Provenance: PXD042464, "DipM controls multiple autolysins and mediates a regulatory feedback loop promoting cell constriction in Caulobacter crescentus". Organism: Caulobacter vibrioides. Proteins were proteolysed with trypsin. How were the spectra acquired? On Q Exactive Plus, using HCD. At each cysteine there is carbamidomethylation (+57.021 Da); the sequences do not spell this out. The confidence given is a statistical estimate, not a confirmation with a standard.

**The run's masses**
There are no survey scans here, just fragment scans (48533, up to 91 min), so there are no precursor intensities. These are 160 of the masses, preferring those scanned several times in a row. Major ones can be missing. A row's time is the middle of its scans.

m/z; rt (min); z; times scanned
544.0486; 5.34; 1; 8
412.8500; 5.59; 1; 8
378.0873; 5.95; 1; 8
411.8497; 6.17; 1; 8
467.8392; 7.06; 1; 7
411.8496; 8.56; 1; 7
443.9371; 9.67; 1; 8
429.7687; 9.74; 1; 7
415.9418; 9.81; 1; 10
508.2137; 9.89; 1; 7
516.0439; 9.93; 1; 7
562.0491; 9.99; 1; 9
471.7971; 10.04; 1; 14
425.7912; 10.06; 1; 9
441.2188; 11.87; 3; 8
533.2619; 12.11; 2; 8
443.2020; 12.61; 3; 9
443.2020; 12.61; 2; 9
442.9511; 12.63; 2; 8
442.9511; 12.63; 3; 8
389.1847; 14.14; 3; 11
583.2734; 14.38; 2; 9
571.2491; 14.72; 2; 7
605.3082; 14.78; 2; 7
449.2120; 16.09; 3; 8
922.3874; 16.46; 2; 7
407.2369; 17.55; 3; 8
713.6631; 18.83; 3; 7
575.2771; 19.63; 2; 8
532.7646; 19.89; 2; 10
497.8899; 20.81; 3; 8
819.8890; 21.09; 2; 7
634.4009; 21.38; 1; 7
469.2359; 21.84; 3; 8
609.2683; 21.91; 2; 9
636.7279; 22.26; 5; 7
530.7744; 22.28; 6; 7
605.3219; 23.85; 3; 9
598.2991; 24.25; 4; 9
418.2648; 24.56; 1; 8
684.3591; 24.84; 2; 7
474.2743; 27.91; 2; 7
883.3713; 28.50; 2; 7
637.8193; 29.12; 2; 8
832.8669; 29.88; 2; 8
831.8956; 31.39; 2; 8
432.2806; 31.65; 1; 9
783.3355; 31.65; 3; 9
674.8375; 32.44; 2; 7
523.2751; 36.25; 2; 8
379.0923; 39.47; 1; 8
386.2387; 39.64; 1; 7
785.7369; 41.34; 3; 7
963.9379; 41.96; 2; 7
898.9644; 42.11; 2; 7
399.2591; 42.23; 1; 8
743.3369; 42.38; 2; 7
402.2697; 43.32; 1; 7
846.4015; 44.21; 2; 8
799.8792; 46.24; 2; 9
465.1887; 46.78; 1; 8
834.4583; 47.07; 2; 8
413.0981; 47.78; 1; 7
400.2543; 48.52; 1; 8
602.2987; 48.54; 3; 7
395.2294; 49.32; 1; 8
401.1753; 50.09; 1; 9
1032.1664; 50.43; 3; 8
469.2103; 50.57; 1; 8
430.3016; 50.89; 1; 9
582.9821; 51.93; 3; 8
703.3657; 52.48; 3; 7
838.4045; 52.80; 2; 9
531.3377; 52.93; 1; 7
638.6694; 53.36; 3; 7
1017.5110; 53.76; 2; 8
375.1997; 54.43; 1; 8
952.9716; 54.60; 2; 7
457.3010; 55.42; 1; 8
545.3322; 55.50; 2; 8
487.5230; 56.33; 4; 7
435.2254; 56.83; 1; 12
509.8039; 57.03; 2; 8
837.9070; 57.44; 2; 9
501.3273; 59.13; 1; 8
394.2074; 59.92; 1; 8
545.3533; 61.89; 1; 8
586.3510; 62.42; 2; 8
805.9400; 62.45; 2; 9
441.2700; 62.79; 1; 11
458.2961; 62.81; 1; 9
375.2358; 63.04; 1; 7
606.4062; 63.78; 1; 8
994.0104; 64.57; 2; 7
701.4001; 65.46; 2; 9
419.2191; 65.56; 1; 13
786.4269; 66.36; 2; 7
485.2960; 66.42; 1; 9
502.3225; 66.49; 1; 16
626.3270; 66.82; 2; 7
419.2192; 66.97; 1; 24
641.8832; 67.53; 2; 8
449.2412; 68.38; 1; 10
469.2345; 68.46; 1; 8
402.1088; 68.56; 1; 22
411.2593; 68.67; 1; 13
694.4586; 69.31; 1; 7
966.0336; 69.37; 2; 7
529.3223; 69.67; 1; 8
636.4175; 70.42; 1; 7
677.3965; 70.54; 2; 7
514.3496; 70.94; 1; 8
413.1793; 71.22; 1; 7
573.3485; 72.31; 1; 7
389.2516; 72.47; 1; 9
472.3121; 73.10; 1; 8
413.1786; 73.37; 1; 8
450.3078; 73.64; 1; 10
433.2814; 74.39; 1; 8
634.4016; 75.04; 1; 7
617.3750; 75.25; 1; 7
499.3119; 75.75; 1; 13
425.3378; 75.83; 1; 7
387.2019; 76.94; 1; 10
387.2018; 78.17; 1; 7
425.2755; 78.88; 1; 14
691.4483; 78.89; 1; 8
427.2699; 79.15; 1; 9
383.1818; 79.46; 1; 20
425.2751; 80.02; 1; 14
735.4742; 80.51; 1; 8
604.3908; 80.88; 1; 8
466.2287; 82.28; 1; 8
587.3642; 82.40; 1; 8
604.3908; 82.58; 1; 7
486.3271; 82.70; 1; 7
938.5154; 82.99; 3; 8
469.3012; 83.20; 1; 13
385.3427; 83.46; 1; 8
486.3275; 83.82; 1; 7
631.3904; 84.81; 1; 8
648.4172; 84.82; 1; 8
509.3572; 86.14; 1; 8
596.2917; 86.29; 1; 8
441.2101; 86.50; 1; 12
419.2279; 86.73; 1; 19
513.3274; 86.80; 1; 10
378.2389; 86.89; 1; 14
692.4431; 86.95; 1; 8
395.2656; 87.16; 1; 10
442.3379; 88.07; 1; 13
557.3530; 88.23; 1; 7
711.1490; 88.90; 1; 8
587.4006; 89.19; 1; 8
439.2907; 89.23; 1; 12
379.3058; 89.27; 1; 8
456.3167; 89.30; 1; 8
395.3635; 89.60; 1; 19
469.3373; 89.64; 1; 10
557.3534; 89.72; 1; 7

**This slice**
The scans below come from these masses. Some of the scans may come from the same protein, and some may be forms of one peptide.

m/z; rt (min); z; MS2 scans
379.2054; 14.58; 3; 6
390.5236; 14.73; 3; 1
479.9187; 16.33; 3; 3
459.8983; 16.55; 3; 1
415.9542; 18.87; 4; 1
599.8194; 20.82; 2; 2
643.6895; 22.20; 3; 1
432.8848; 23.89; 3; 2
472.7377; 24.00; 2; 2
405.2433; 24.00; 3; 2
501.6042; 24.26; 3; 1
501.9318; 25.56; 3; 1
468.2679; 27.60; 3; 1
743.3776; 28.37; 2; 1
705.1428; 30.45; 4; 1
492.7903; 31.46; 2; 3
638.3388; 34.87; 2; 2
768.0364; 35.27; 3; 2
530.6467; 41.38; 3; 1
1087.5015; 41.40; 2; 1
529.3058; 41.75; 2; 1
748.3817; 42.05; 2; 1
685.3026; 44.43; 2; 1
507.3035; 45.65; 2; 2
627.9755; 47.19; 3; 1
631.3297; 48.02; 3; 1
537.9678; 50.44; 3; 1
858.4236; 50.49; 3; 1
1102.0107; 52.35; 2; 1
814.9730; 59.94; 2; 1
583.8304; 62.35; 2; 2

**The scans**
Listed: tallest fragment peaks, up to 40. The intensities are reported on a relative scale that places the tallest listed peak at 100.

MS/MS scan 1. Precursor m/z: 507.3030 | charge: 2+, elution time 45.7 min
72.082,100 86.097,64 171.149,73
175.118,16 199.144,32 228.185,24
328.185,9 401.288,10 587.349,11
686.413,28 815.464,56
Top hit: VVEVADILR [almost certain, 99%]
Fragment annotation:
ion	m/z
imm V	72.08
imm L/I	86.10
a2	171.15
y1	175.12
b2	199.14
b3	328.19
y3	401.29
y5	587.35
y6	686.41
y7	815.46

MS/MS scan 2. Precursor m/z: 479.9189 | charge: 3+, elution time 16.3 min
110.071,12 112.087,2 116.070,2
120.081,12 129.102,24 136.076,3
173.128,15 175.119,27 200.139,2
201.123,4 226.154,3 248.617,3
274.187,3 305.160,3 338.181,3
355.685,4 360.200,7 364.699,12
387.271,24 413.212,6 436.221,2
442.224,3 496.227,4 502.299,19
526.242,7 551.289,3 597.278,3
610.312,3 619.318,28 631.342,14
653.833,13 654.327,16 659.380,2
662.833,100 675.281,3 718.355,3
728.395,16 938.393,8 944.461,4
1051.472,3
Top hit: ISHRDTPEDLVR [almost certain, 99%]
Fragment annotation:
ion	m/z
imm H	110.07
imm R-NH3	112.09
a2	173.13
y1	175.12
b2	201.12
y2	274.19
b5²⁺	305.16
b3	338.18
b6²⁺	355.69
y6²⁺	364.70
y3	387.27
y10³⁺	413.21
y11³⁺	442.22
internal-SHRD	496.23
y4	502.30
b9²⁺	526.24
y10-H2O²⁺	610.31
y10²⁺	619.32
y5	631.34
y11-H2O²⁺	653.83
y11-NH3²⁺	654.33
y11²⁺	662.83
y6	728.40
y8	944.46
b9	1051.47

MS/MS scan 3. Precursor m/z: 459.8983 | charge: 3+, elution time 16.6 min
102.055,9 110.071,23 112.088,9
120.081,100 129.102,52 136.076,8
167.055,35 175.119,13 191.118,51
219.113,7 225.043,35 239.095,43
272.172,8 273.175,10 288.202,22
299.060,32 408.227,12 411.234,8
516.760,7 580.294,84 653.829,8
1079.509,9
Top hit: AFGATDAVEQGRR [highly likely, 90%]
Fragment annotation:
ion	m/z
imm E	102.06
imm R-NH3	112.09
imm F	120.08
y1	175.12
a2	191.12
b2	219.11
y7²⁺	408.23
y11²⁺	580.29
y12²⁺	653.83

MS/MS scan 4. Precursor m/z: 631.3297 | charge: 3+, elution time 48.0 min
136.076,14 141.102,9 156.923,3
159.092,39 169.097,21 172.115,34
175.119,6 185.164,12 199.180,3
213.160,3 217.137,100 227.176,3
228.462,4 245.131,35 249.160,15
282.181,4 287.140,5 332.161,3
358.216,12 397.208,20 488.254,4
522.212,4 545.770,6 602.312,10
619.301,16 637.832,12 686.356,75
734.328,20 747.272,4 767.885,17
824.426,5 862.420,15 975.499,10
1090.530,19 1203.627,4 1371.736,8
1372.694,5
Top hit: MILYPAIDLKDGQCVR [almost certain, 99%]
Fragment annotation:
ion	m/z
imm Y	136.08
internal-PA-CO	141.10
internal-PA	169.10
y1	175.12
internal-IL-CO	199.18
a2	217.14
internal-IL	227.18
b2	245.13
internal-PAI	282.18
internal-YPA	332.16
b3	358.22
internal-PAID	397.21
y8²⁺	488.25
y9²⁺	545.77
y10²⁺	602.31
y5	619.30
y11²⁺	637.83
y12²⁺	686.36
y6	734.33
y13²⁺	767.89
y14²⁺	824.43
y7	862.42
y8	975.50
y9	1090.53
y10	1203.63

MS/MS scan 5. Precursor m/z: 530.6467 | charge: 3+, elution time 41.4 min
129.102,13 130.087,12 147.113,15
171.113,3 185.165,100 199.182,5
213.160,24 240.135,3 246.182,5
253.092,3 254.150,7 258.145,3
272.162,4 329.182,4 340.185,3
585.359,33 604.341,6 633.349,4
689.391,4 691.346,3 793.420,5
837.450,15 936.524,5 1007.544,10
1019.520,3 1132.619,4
Top hit: VILGTVAVHDPELVK [almost certain, 99%]
Fragment annotation:
ion	m/z
y1-H2O	129.10
y1-NH3	130.09
y1	147.11
internal-LG	171.11
a2	185.17
b2	213.16
internal-GTV-H2O	240.14
y2	246.18
internal-HD	253.09
internal-LGT-H2O	254.15
internal-GTV	258.15
internal-LGT	272.16
internal-GTVA	329.18
internal-PEL	340.19
y5	585.36
y11²⁺	604.34
y13²⁺	689.39
y7	837.45
y8	936.52
y9	1007.54

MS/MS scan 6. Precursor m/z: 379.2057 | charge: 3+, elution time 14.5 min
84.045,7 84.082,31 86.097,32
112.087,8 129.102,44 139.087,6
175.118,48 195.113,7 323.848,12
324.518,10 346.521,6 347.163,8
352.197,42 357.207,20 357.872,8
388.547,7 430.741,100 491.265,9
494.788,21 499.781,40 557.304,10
Top hit: M(ox)KFRPLGDR [almost certain, 99%]
Fragment annotation:
ion	m/z
imm K-NH3	84.08
imm L/I	86.10
imm R-NH3	112.09
y1	175.12
y6²⁺	357.21
precursor-CH4SO³⁺	357.87
y7²⁺	430.74
y8²⁺	494.79
y5	557.30

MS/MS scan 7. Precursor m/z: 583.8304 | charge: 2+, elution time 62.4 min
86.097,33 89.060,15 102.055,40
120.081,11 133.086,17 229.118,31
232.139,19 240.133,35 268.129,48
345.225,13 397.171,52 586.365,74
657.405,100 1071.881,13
Top hit: (pyro)-QGVEIAGAILGR [almost certain, 99%]
Fragment annotation:
ion	m/z
imm L/I	86.10
imm E	102.06
internal-VE	229.12
y2	232.14
a3	240.13
b3	268.13
y3	345.23
b4	397.17
y6	586.37
y7	657.41

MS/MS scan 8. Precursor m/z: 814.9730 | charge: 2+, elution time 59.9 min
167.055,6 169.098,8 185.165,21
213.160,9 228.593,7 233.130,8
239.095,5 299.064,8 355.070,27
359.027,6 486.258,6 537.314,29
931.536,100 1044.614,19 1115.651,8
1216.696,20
Top hit: LVEATALPVYALGGVR [highly likely, 90%]
Fragment annotation:
ion	m/z
a2	185.17
b2	213.16
y9	931.54
y10	1044.61
y11	1115.65
y12	1216.70

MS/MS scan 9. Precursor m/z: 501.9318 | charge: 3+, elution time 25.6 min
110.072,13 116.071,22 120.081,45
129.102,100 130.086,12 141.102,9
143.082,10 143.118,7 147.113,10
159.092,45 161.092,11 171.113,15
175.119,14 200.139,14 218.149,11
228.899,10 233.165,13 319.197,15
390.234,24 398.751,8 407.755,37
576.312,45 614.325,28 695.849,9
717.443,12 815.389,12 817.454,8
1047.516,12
Top hit: IGSAKDN(deam)GAIWATAK [highly likely, 95%]
Fragment annotation:
ion	m/z
y1-H2O	129.10
y1-NH3	130.09
a2	143.12
y1	147.11
imm W	159.09
b2	171.11
y2-H2O	200.14
y2	218.15
y3	319.20
y4	390.23
y5	576.31
y14²⁺	695.85
b9	815.39
y8	817.45
y10	1047.52

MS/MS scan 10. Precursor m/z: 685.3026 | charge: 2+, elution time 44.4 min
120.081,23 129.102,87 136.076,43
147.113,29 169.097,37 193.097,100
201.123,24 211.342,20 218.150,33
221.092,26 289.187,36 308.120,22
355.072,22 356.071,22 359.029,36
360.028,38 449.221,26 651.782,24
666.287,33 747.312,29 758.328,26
Top hit: not identified

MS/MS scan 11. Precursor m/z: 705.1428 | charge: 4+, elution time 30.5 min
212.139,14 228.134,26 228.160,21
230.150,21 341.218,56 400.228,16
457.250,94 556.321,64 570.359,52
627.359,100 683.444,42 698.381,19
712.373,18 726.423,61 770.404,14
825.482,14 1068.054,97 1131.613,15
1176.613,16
Top hit: TKGGIIIPDTAKEKPQEGEVVAVGPGAR [highly likely, 90%]
Fragment annotation:
ion	m/z
b2-H2O	212.14
internal-GGI	228.13
b2	230.15
internal-GGII	341.22
y4	400.23
y5	457.25
y6	556.32
b6	570.36
y7	627.36
b7	683.44
y21³⁺	712.37
y8	726.42
y9	825.48
y21²⁺	1068.05
b22²⁺	1131.61

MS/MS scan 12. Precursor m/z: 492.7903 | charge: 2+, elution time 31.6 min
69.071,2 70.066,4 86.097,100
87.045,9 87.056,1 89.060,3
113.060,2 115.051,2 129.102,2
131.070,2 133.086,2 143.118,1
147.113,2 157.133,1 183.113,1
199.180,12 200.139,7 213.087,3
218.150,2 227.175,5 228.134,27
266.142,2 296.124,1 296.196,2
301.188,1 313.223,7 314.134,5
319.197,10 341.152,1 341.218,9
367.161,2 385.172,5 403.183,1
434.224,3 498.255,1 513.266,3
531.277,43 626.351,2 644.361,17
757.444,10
Top hit: GGIIIPDTAK [almost certain, 99%]
Fragment annotation:
ion	m/z
imm P	70.07
imm L/I	86.10
a2	87.06
b2	115.05
y1-H2O	129.10
y1	147.11
internal-II-CO	199.18
a3	200.14
internal-PD	213.09
y2	218.15
internal-II	227.18
b3	228.13
y5²⁺	266.14
internal-PDT-H2O	296.12
y3-H2O	301.19
a4	313.22
internal-PDT	314.13
y3	319.20
b4	341.22
internal-PDTA	385.17
y4	434.22
y5-H2O	513.27
y5	531.28
y6-H2O	626.35
y6	644.36
y7	757.44

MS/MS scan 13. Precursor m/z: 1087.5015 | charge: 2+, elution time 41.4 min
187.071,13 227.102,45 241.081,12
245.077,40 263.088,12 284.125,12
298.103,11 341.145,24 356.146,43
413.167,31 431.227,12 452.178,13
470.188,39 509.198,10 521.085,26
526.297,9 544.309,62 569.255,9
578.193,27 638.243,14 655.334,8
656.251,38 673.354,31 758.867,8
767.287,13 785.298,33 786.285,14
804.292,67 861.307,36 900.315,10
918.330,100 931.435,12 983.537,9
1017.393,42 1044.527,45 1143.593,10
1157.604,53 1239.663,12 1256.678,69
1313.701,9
Top hit: SSQKIEEELLVGGPEEGEED [almost certain, 99%]
Fragment annotation:
ion	m/z
internal-EG	187.07
internal-PE	227.10
y2-H2O	245.08
y2	263.09
internal-GPE	284.13
internal-GGPE	341.15
internal-PEE	356.15
internal-GPEE	413.17
b4	431.23
b5-H2O	526.30
b5	544.31
y5	578.19
b6-H2O	655.33
b6	673.35
y7-H2O	786.29
y7	804.29
y8	861.31
y9-H2O	900.32
y9	918.33
b8	931.44
y10	1017.39
b9	1044.53
b10	1157.60
b11-NH3	1239.66
b11	1256.68
b12	1313.70

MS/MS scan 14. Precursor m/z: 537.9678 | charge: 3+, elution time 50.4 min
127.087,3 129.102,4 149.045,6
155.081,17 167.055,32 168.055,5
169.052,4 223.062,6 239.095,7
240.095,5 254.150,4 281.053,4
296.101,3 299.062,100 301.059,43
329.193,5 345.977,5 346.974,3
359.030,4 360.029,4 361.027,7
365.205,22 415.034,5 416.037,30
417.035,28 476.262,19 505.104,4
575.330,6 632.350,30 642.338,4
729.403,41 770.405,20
Top hit: KLDGDIAGLPGVFGPR [highly likely, 90%]
Fragment annotation:
ion	m/z
internal-PGV	254.15
y3	329.19
y7²⁺	365.21
y4	476.26
y5	575.33
y6	632.35
y7	729.40
b8	770.41

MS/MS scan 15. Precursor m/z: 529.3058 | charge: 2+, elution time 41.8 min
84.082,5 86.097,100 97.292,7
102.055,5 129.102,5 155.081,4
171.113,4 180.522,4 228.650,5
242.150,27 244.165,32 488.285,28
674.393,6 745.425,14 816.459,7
Top hit: AGLAASVPFPK [almost certain, 99%]
Fragment annotation:
ion	m/z
imm K-NH3	84.08
imm L/I	86.10
y1-H2O	129.10
internal-GL	171.11
b3	242.15
y2	244.17
y4	488.29
y6	674.39
y7	745.43
y8	816.46

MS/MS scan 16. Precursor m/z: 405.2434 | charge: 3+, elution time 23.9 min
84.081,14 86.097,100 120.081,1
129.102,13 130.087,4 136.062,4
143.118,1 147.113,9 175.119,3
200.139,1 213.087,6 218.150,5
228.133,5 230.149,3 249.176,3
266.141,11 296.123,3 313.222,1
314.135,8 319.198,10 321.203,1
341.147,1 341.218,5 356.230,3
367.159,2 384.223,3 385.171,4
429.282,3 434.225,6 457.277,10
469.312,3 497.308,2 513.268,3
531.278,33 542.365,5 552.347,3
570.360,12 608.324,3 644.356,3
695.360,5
Against scan 12, the neutral mass is about 229.14 Da heavier. Recurring here: scan 12's y1, y2, y3, y4, y5, y5²⁺ and y6. Moved by the same mass: scan 12's b3 to 457.28 (b5 here), b4 to 570.36 (b6 here).
Top hit: TKGGIIIPDTAK [almost certain, 99%]
Fragment annotation:
ion	m/z
imm K-NH3	84.08
imm L/I	86.10
y1-H2O	129.10
y1-NH3	130.09
y1	147.11
y2-H2O	200.14
internal-PD	213.09
y2	218.15
internal-GGI	228.13
b2	230.15
y5²⁺	266.14
internal-PDT-H2O	296.12
internal-PDT	314.14
y3	319.20
internal-GGII	341.22
internal-KGGI	356.23
internal-PDTA	385.17
a5	429.28
y4	434.23
b5	457.28
y5-H2O	513.27
y5	531.28
a6	542.37
b6-H2O	552.35
b6	570.36
y6	644.36

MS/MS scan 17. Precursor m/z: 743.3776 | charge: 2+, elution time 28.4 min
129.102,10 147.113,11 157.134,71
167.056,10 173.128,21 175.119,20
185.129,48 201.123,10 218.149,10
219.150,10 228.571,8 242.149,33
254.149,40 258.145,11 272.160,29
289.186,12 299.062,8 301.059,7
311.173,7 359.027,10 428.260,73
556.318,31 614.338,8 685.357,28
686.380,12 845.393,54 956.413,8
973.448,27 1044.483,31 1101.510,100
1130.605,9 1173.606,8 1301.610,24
Top hit: AISLGAQCEGAPGVR [almost certain, 99%]
Fragment annotation:
ion	m/z
a2	157.13
internal-IS-CO	173.13
y1	175.12
b2	185.13
internal-IS	201.12
internal-LGA	242.15
b3-H2O	254.15
internal-SLG	258.15
b3	272.16
y4	428.26
y6	556.32
y7	685.36
y8	845.39
y9-NH3	956.41
y9	973.45
y10	1044.48
y11	1101.51
y13	1301.61

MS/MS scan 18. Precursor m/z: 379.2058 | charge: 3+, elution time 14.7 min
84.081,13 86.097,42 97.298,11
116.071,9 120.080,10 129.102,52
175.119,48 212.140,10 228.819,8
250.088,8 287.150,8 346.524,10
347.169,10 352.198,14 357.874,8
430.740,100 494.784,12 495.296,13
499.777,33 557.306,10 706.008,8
The same precursor as scan 6 and at about the same time. The peaks in common include scan 6's y1, y5, y7²⁺ and y8²⁺.
Top hit: M(ox)KFRPLGDR [almost certain, 99%]
Fragment annotation:
ion	m/z
imm K-NH3	84.08
imm L/I	86.10
imm F	120.08
y1	175.12
b2-CH4SO	212.14
y3	347.17
precursor-CH4SO³⁺	357.87
y7²⁺	430.74
y8²⁺	494.78
y5	557.31

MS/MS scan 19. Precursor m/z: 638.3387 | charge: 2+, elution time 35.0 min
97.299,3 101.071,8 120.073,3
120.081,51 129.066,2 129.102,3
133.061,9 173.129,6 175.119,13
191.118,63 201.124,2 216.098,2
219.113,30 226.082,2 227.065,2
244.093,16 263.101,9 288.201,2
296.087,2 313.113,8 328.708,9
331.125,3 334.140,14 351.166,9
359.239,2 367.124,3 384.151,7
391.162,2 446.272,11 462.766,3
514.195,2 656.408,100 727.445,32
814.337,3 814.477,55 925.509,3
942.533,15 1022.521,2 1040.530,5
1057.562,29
Top hit: AFDQSAPISAIR [almost certain, 99%]
Fragment annotation:
ion	m/z
imm Q	101.07
imm F	120.08
internal-IS-CO	173.13
y1	175.12
a2	191.12
internal-IS	201.12
internal-QS	216.10
b2	219.11
internal-DQ	244.09
internal-FD	263.10
y2	288.20
internal-DQS-H2O	313.11
y6²⁺	328.71
internal-DQS	331.13
b3	334.14
y3	359.24
internal-FDQ	391.16
y4	446.27
y9-H2O²⁺	462.77
y6	656.41
y7	727.45
y8	814.48
y9-NH3	925.51
y9	942.53
y10-NH3	1040.53
y10	1057.56

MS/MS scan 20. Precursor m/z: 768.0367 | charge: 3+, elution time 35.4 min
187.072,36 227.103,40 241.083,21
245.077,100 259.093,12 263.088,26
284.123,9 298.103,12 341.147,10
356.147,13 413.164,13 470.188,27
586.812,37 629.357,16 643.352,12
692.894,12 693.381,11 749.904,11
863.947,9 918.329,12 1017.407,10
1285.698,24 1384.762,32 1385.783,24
Relative to scan 13, this peptide measures about 128.10 Da heavier. The peaks in common include scan 13's y2, y9 and y10. Moved by the same mass: scan 13's b10 to 1285.70 (b11 here), b11 to 1384.76 (b12 here).
Top hit: KSSQKIEEELLVGGPEEGEED [highly likely, 90%]
Fragment annotation:
ion	m/z
internal-EG	187.07
internal-PE	227.10
internal-EE-H2O	241.08
y2-H2O	245.08
internal-EE	259.09
y2	263.09
internal-GPE	284.12
internal-GGPE	341.15
internal-PEE	356.15
internal-GPEE	413.16
b10²⁺	586.81
b11²⁺	643.35
b12²⁺	692.89
b14²⁺	749.90
y9	918.33
y10	1017.41
b11	1285.70
b12	1384.76

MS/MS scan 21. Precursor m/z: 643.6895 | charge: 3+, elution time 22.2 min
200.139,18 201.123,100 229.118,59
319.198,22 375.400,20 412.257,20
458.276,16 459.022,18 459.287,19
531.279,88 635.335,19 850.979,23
Top hit: VEEETKTKGGIIIPDTAK [about even, 60%]
Fragment annotation:
ion	m/z
y2-H2O	200.14
a2	201.12
b2	229.12
y3	319.20
y5	531.28
y16²⁺	850.98

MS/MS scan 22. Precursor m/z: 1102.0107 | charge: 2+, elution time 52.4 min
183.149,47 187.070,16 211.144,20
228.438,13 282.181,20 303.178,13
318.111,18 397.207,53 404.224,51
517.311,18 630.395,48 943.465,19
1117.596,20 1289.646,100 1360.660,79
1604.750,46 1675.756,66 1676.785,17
Top hit: DAMPIADEAGDEATADLLTQR [almost certain, 99%]
Fragment annotation:
ion	m/z
internal-PI-CO	183.15
b2	187.07
internal-PI	211.14
internal-PIA	282.18
y2	303.18
b3	318.11
internal-PIAD	397.21
y3	404.22
y4	517.31
y5	630.40
y18²⁺	943.47
y10	1117.60
y12	1289.65
y13	1360.66
y15	1604.75
y16	1675.76

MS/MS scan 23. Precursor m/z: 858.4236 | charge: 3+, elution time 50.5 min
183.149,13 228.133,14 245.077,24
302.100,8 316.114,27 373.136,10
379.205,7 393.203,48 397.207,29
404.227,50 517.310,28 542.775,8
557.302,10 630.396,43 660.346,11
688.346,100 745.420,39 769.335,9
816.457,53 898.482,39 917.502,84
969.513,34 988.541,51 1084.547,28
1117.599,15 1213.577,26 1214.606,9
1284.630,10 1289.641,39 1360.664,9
Against scan 22, this peptide measures about 370.24 Da heavier. The peaks in common include that scan's y3, y4, y5, y10, y12 and y13. Moved by the same mass: scan 22's b2 to 557.30 (b5 here), b3 to 688.35 (b6 here).
Top hit: TLRDAMPIADEAGDEATADLLTQR [almost certain, 99%]
Fragment annotation:
ion	m/z
internal-DE	245.08
internal-GDE	302.10
internal-ADE	316.11
internal-DEAG	373.14
b7²⁺	393.20
internal-PIAD	397.21
y3	404.23
y4	517.31
b10²⁺	542.78
b5	557.30
y5	630.40
a6	660.35
b6	688.35
y6	745.42
y7	816.46
b8	898.48
y8	917.50
b9	969.51
y9	988.54
b10	1084.55
y10	1117.60
b11	1213.58
y11-H2O	1214.61
b12	1284.63
y12	1289.64
y13	1360.66

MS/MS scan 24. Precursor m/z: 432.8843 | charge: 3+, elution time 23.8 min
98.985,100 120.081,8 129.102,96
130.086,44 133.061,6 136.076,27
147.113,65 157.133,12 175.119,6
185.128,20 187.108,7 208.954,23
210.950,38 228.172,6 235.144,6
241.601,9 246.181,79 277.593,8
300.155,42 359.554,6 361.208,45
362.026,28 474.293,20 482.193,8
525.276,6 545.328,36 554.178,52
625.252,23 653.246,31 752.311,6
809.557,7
Top hit: NDKGDVVALDVK + an aluminium ion in place of three protons (+23.958 Da) (site open) [highly likely, 90%]
Fragment annotation:
ion	m/z
y1-H2O	129.10
y1-NH3	130.09
y1	147.11
internal-AL-CO	157.13
internal-AL	185.13
y2-H2O	228.17
y2	246.18
b5²⁺	277.59
internal-ALD	300.16
y3	361.21
y4	474.29
y5	545.33
b5	554.18
a6	625.25
b6	653.25
b7	752.31

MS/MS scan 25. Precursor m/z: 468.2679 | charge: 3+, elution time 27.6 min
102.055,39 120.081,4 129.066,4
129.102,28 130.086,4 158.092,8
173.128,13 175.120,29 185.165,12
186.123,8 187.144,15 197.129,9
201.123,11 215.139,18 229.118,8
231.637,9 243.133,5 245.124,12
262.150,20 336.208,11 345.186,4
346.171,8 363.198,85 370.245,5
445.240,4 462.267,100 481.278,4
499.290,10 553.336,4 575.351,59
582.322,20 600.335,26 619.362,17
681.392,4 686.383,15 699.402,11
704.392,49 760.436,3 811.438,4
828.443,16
Top hit: AGKLETVEIVTSR [almost certain, 99%]
Fragment annotation:
ion	m/z
imm E	102.06
b3-H2O²⁺	120.08
b2	129.07
y1-NH3	158.09
internal-TV-CO	173.13
y1	175.12
internal-GK	186.12
internal-TV	201.12
internal-LE-CO	215.14
internal-VE	229.12
y4²⁺	231.64
internal-LE	243.13
y2-NH3	245.12
y2	262.15
y3-H2O	345.19
y3-NH3	346.17
y3	363.20
b4	370.25
y4-NH3	445.24
y4	462.27
b5-H2O	481.28
b5	499.29
y5	575.35
b6-H2O	582.32
b6	600.34
b7-H2O	681.39
y6-H2O	686.38
b7	699.40
y6	704.39
b8	828.44

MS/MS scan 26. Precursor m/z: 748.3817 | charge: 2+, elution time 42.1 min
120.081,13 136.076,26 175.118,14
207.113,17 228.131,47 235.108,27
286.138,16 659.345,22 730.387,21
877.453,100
Top hit: AYVDAVFAAAPSTGR [highly likely, 90%]
Fragment annotation:
ion	m/z
imm F	120.08
imm Y	136.08
y1	175.12
a2	207.11
b2	235.11
internal-VDA	286.14
y7	659.35
y8	730.39
y9	877.45

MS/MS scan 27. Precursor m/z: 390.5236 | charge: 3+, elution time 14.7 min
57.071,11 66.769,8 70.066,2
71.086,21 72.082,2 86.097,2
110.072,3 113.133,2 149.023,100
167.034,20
Top hit: THGYHWNVR [about even, 60%]
Fragment annotation:
ion	m/z
imm V	72.08
imm H	110.07

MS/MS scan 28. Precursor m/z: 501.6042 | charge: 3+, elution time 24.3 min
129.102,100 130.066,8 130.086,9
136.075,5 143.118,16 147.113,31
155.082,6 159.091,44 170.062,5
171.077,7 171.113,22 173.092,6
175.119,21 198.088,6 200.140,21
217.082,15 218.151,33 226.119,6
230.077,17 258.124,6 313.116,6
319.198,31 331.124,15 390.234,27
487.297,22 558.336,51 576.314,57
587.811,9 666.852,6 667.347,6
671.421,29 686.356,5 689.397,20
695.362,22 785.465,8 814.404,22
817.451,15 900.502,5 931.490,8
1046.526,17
Relative to scan 9, the neutral mass is about 0.98 Da lighter. Shared peaks include that scan's b2, y1, y2, y3, y4, y5 and y8. Moved by the same mass, divided by the ion's charge: scan 9's b9 to 814.40, y10 to 1046.53, y14²⁺ to 695.36.
Top hit: IGSAKDNGAIWATAK [almost certain, 99%]
Fragment annotation:
ion	m/z
y1-H2O	129.10
y1-NH3	130.09
a2	143.12
y1	147.11
internal-AT-H2O	155.08
imm W	159.09
b2	171.11
internal-AT	173.09
y2-H2O	200.14
y2	218.15
internal-DN	230.08
internal-WA	258.12
y3	319.20
y4	390.23
y5	576.31
y11²⁺	587.81
y13²⁺	666.85
b7	686.36
y6	689.40
y14²⁺	695.36
b9	814.40
y8	817.45
y9	931.49
y10	1046.53

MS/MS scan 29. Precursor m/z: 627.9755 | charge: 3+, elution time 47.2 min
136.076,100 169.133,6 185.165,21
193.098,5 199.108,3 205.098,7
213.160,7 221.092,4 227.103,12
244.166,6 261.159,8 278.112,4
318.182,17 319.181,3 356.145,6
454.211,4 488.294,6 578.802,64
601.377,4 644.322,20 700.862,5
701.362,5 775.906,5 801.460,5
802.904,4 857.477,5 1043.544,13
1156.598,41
Top hit: GGYGFLMPEEEALANRK [highly likely, 90%]
Fragment annotation:
ion	m/z
imm Y	136.08
internal-GY-CO	193.10
internal-PE-CO	199.11
internal-GF	205.10
internal-GY	221.09
internal-PE	227.10
internal-FL	261.16
b3	278.11
internal-GFL	318.18
internal-PEE	356.15
y4	488.29
y10²⁺	578.80
y5	601.38
y11²⁺	644.32
y12²⁺	700.86
y12²⁺ M+1	701.36
y7	801.46
y14²⁺	802.90
y10	1156.60

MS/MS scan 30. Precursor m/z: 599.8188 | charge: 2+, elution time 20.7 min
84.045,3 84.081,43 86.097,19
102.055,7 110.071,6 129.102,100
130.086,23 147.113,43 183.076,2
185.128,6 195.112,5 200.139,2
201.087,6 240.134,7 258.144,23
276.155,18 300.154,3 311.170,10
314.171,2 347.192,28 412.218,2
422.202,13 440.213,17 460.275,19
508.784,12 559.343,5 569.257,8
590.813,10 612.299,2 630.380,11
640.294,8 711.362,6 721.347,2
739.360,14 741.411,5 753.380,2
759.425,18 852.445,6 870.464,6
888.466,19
Top hit: (pyro)-QAKEEAVLAEK [almost certain, 99%]
Fragment annotation:
ion	m/z
a1	84.05
imm K-NH3	84.08
imm L/I	86.10
imm E	102.06
y1-H2O	129.10
y1-NH3	130.09
y1	147.11
b2	183.08
internal-LA	185.13
internal-AK	200.14
internal-EA	201.09
y2-H2O	258.14
y2	276.16
internal-EAV	300.15
b3	311.17
internal-LAE	314.17
y3	347.19
a4	412.22
b4-H2O	422.20
b4	440.21
y4	460.28
y9²⁺	508.78
y5	559.34
b5	569.26
precursor-H2O²⁺	590.81
a6	612.30
y6	630.38
b6	640.29
a7	711.36
b7-H2O	721.35
b7	739.36
y7-H2O	741.41
y7	759.43
b8	852.45
y8-H2O	870.46
y8	888.47

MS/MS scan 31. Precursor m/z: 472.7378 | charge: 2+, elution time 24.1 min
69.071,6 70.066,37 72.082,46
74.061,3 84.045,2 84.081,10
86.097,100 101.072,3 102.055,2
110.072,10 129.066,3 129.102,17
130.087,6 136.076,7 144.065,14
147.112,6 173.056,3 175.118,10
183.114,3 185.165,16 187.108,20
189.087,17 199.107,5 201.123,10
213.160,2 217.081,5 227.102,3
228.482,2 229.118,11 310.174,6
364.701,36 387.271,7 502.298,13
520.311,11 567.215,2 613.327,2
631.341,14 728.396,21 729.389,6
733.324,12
Relative to scan 2, this peptide measures about 493.27 Da lighter. The peaks in common include that scan's y1, y3, y4, y5, y6 and y6²⁺.
Top hit: DTPEDLVR [almost certain, 99%]
Fragment annotation:
ion	m/z
imm P	70.07
imm V	72.08
imm T	74.06
imm E-H2O	84.05
imm L/I	86.10
imm E	102.06
y1	175.12
internal-LV-CO	185.17
a2	189.09
internal-TP	199.11
internal-DL-CO	201.12
internal-LV	213.16
b2	217.08
internal-PE	227.10
internal-DL	229.12
y6²⁺	364.70
y3	387.27
y4	502.30
y5-H2O	613.33
y5	631.34
y6	728.40

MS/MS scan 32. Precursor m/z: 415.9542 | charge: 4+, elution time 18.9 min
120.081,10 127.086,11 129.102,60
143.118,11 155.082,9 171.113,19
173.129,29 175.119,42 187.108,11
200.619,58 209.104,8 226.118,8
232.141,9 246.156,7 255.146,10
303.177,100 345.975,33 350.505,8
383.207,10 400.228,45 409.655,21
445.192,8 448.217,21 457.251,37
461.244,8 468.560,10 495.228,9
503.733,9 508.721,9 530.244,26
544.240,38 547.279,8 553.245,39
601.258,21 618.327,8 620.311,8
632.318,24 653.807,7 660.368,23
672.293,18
Top hit: EKPQEGEVVAVGPGAR with a calcium ion in place of two protons (+37.947 Da); the site is not settled [about even, 40%]
Fragment annotation:
ion	m/z
internal-GP-CO	127.09
internal-VA-CO	143.12
internal-GP	155.08
internal-VA	171.11
y1	175.12
y4²⁺	200.62
internal-PQ	226.12
y2	246.16
y3	303.18
y4-NH3	383.21
y4	400.23
b7-H2O²⁺	409.66
y5	457.25
b9-H2O²⁺	508.72
b10-H2O²⁺	544.24
b10²⁺	553.25
y13²⁺	653.81

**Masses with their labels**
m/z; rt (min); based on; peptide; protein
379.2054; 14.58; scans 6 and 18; M(ox)KFRPLGDR; groES
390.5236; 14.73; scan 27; THGYHWNVR (uncertain); Non-specific DNA-binding protein Dps/iron-binding ferritin-like antioxidant protein/ferroxidase (A0A0H3CBW7), if the peptide is right
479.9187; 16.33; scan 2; ISHRDTPEDLVR; purU
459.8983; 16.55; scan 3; AFGATDAVEQGRR; Thiamine monophosphate synthase TenI (A0A0H3CDD5)
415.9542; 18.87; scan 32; EKPQEGEVVAVGPGAR plus a calcium ion in place of two protons (+37.947 Da), site not determined (only a guess); groES, if the peptide is right
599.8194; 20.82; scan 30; (pyro)-QAKEEAVLAEK; atpF
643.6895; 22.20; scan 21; VEEETKTKGGIIIPDTAK (uncertain); groES, if the peptide is right
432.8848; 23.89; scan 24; NDKGDVVALDVK and an aluminium ion in place of three protons (+23.958 Da), position not fixed by the fragments; groES
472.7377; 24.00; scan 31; DTPEDLVR; purU
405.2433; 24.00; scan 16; TKGGIIIPDTAK; groES
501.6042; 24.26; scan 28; IGSAKDNGAIWATAK; fljM (or a close relative)
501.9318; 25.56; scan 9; IGSAKDN(deam)GAIWATAK; fljM (or a close relative)
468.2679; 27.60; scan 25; AGKLETVEIVTSR; DUF192 domain-containing protein (A0A0H3C7Z0)
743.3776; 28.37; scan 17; AISLGAQCEGAPGVR; Glyoxalase family protein (A0A0H3C765)
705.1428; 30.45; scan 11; TKGGIIIPDTAKEKPQEGEVVAVGPGAR; groES
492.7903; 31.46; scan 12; GGIIIPDTAK; groES
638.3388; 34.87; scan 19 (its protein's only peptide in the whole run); AFDQSAPISAIR; Fumarylpyruvate hydrolase (A0A0H3CE09) (rests on one peptide)
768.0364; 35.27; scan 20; KSSQKIEEELLVGGPEEGEED; recA
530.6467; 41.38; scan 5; VILGTVAVHDPELVK; hisA
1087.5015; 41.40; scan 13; SSQKIEEELLVGGPEEGEED; recA
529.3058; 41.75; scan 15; AGLAASVPFPK; 3-hydroxyacyl CoA dehydrogenase (A0A0H3C4J0)
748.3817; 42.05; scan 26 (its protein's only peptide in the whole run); AYVDAVFAAAPSTGR; Acetylspermidine deacetylase (A0A0H3CB98) (rests on one peptide)
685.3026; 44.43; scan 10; unassigned; -
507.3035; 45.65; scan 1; VVEVADILR; murD
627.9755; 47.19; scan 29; GGYGFLMPEEEALANRK; parC
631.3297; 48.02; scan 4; MILYPAIDLKDGQCVR; hisA
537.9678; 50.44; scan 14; KLDGDIAGLPGVFGPR; Methyltransferase (A0A0H3C6D5)
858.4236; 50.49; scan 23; TLRDAMPIADEAGDEATADLLTQR; Non-specific DNA-binding protein Dps/iron-binding ferritin-like antioxidant protein/ferroxidase (A0A0H3CBW7)
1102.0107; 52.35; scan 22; DAMPIADEAGDEATADLLTQR; Non-specific DNA-binding protein Dps/iron-binding ferritin-like antioxidant protein/ferroxidase (A0A0H3CBW7)
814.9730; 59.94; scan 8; LVEATALPVYALGGVR; Thiamine monophosphate synthase TenI (A0A0H3CDD5)
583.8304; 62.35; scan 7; (pyro)-QGVEIAGAILGR; hisA

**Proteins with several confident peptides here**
- Scans 2 and 31: 2 peptides of Formyltetrahydrofolate deformylase (purU, A0A0H3CE68). These scans cover residues 235-246 of its 280 residues.
- Scans 3 and 8: 2 peptides of Thiamine monophosphate synthase TenI (CCNA_03862, A0A0H3CDD5). These scans cover residues 59-71 and 168-183 of its 206 residues.
- Scans 4, 5 and 7: 3 peptides of 1-(5-phosphoribosyl)-5-[(5-phosphoribosylamino)methylideneamino] imidazole-4-carboxamide isomerase (hisA, Q9A230). These scans cover residues 1-16, 100-114 and 212-223 of its 241 residues.
- Scans 6, 11, 12, 16, 18 and 24: 5 peptides of Co-chaperonin GroES (groES, B8H164). These scans cover residues 1-9 and 21-60 of its 96 residues. Scans 21 and 32 may belong here too.
- Scans 13 and 20: 2 peptides of Protein RecA (recA, B8H3I7). These scans cover residues 336-356 of its 356 residues.
- Scans 22 and 23: 2 peptides of Non-specific DNA-binding protein Dps/iron-binding ferritin-like antioxidant protein/ferroxidase (CCNA_02966, A0A0H3CBW7). These scans cover residues 118-141 of its 159 residues. Scan 27 may belong here too.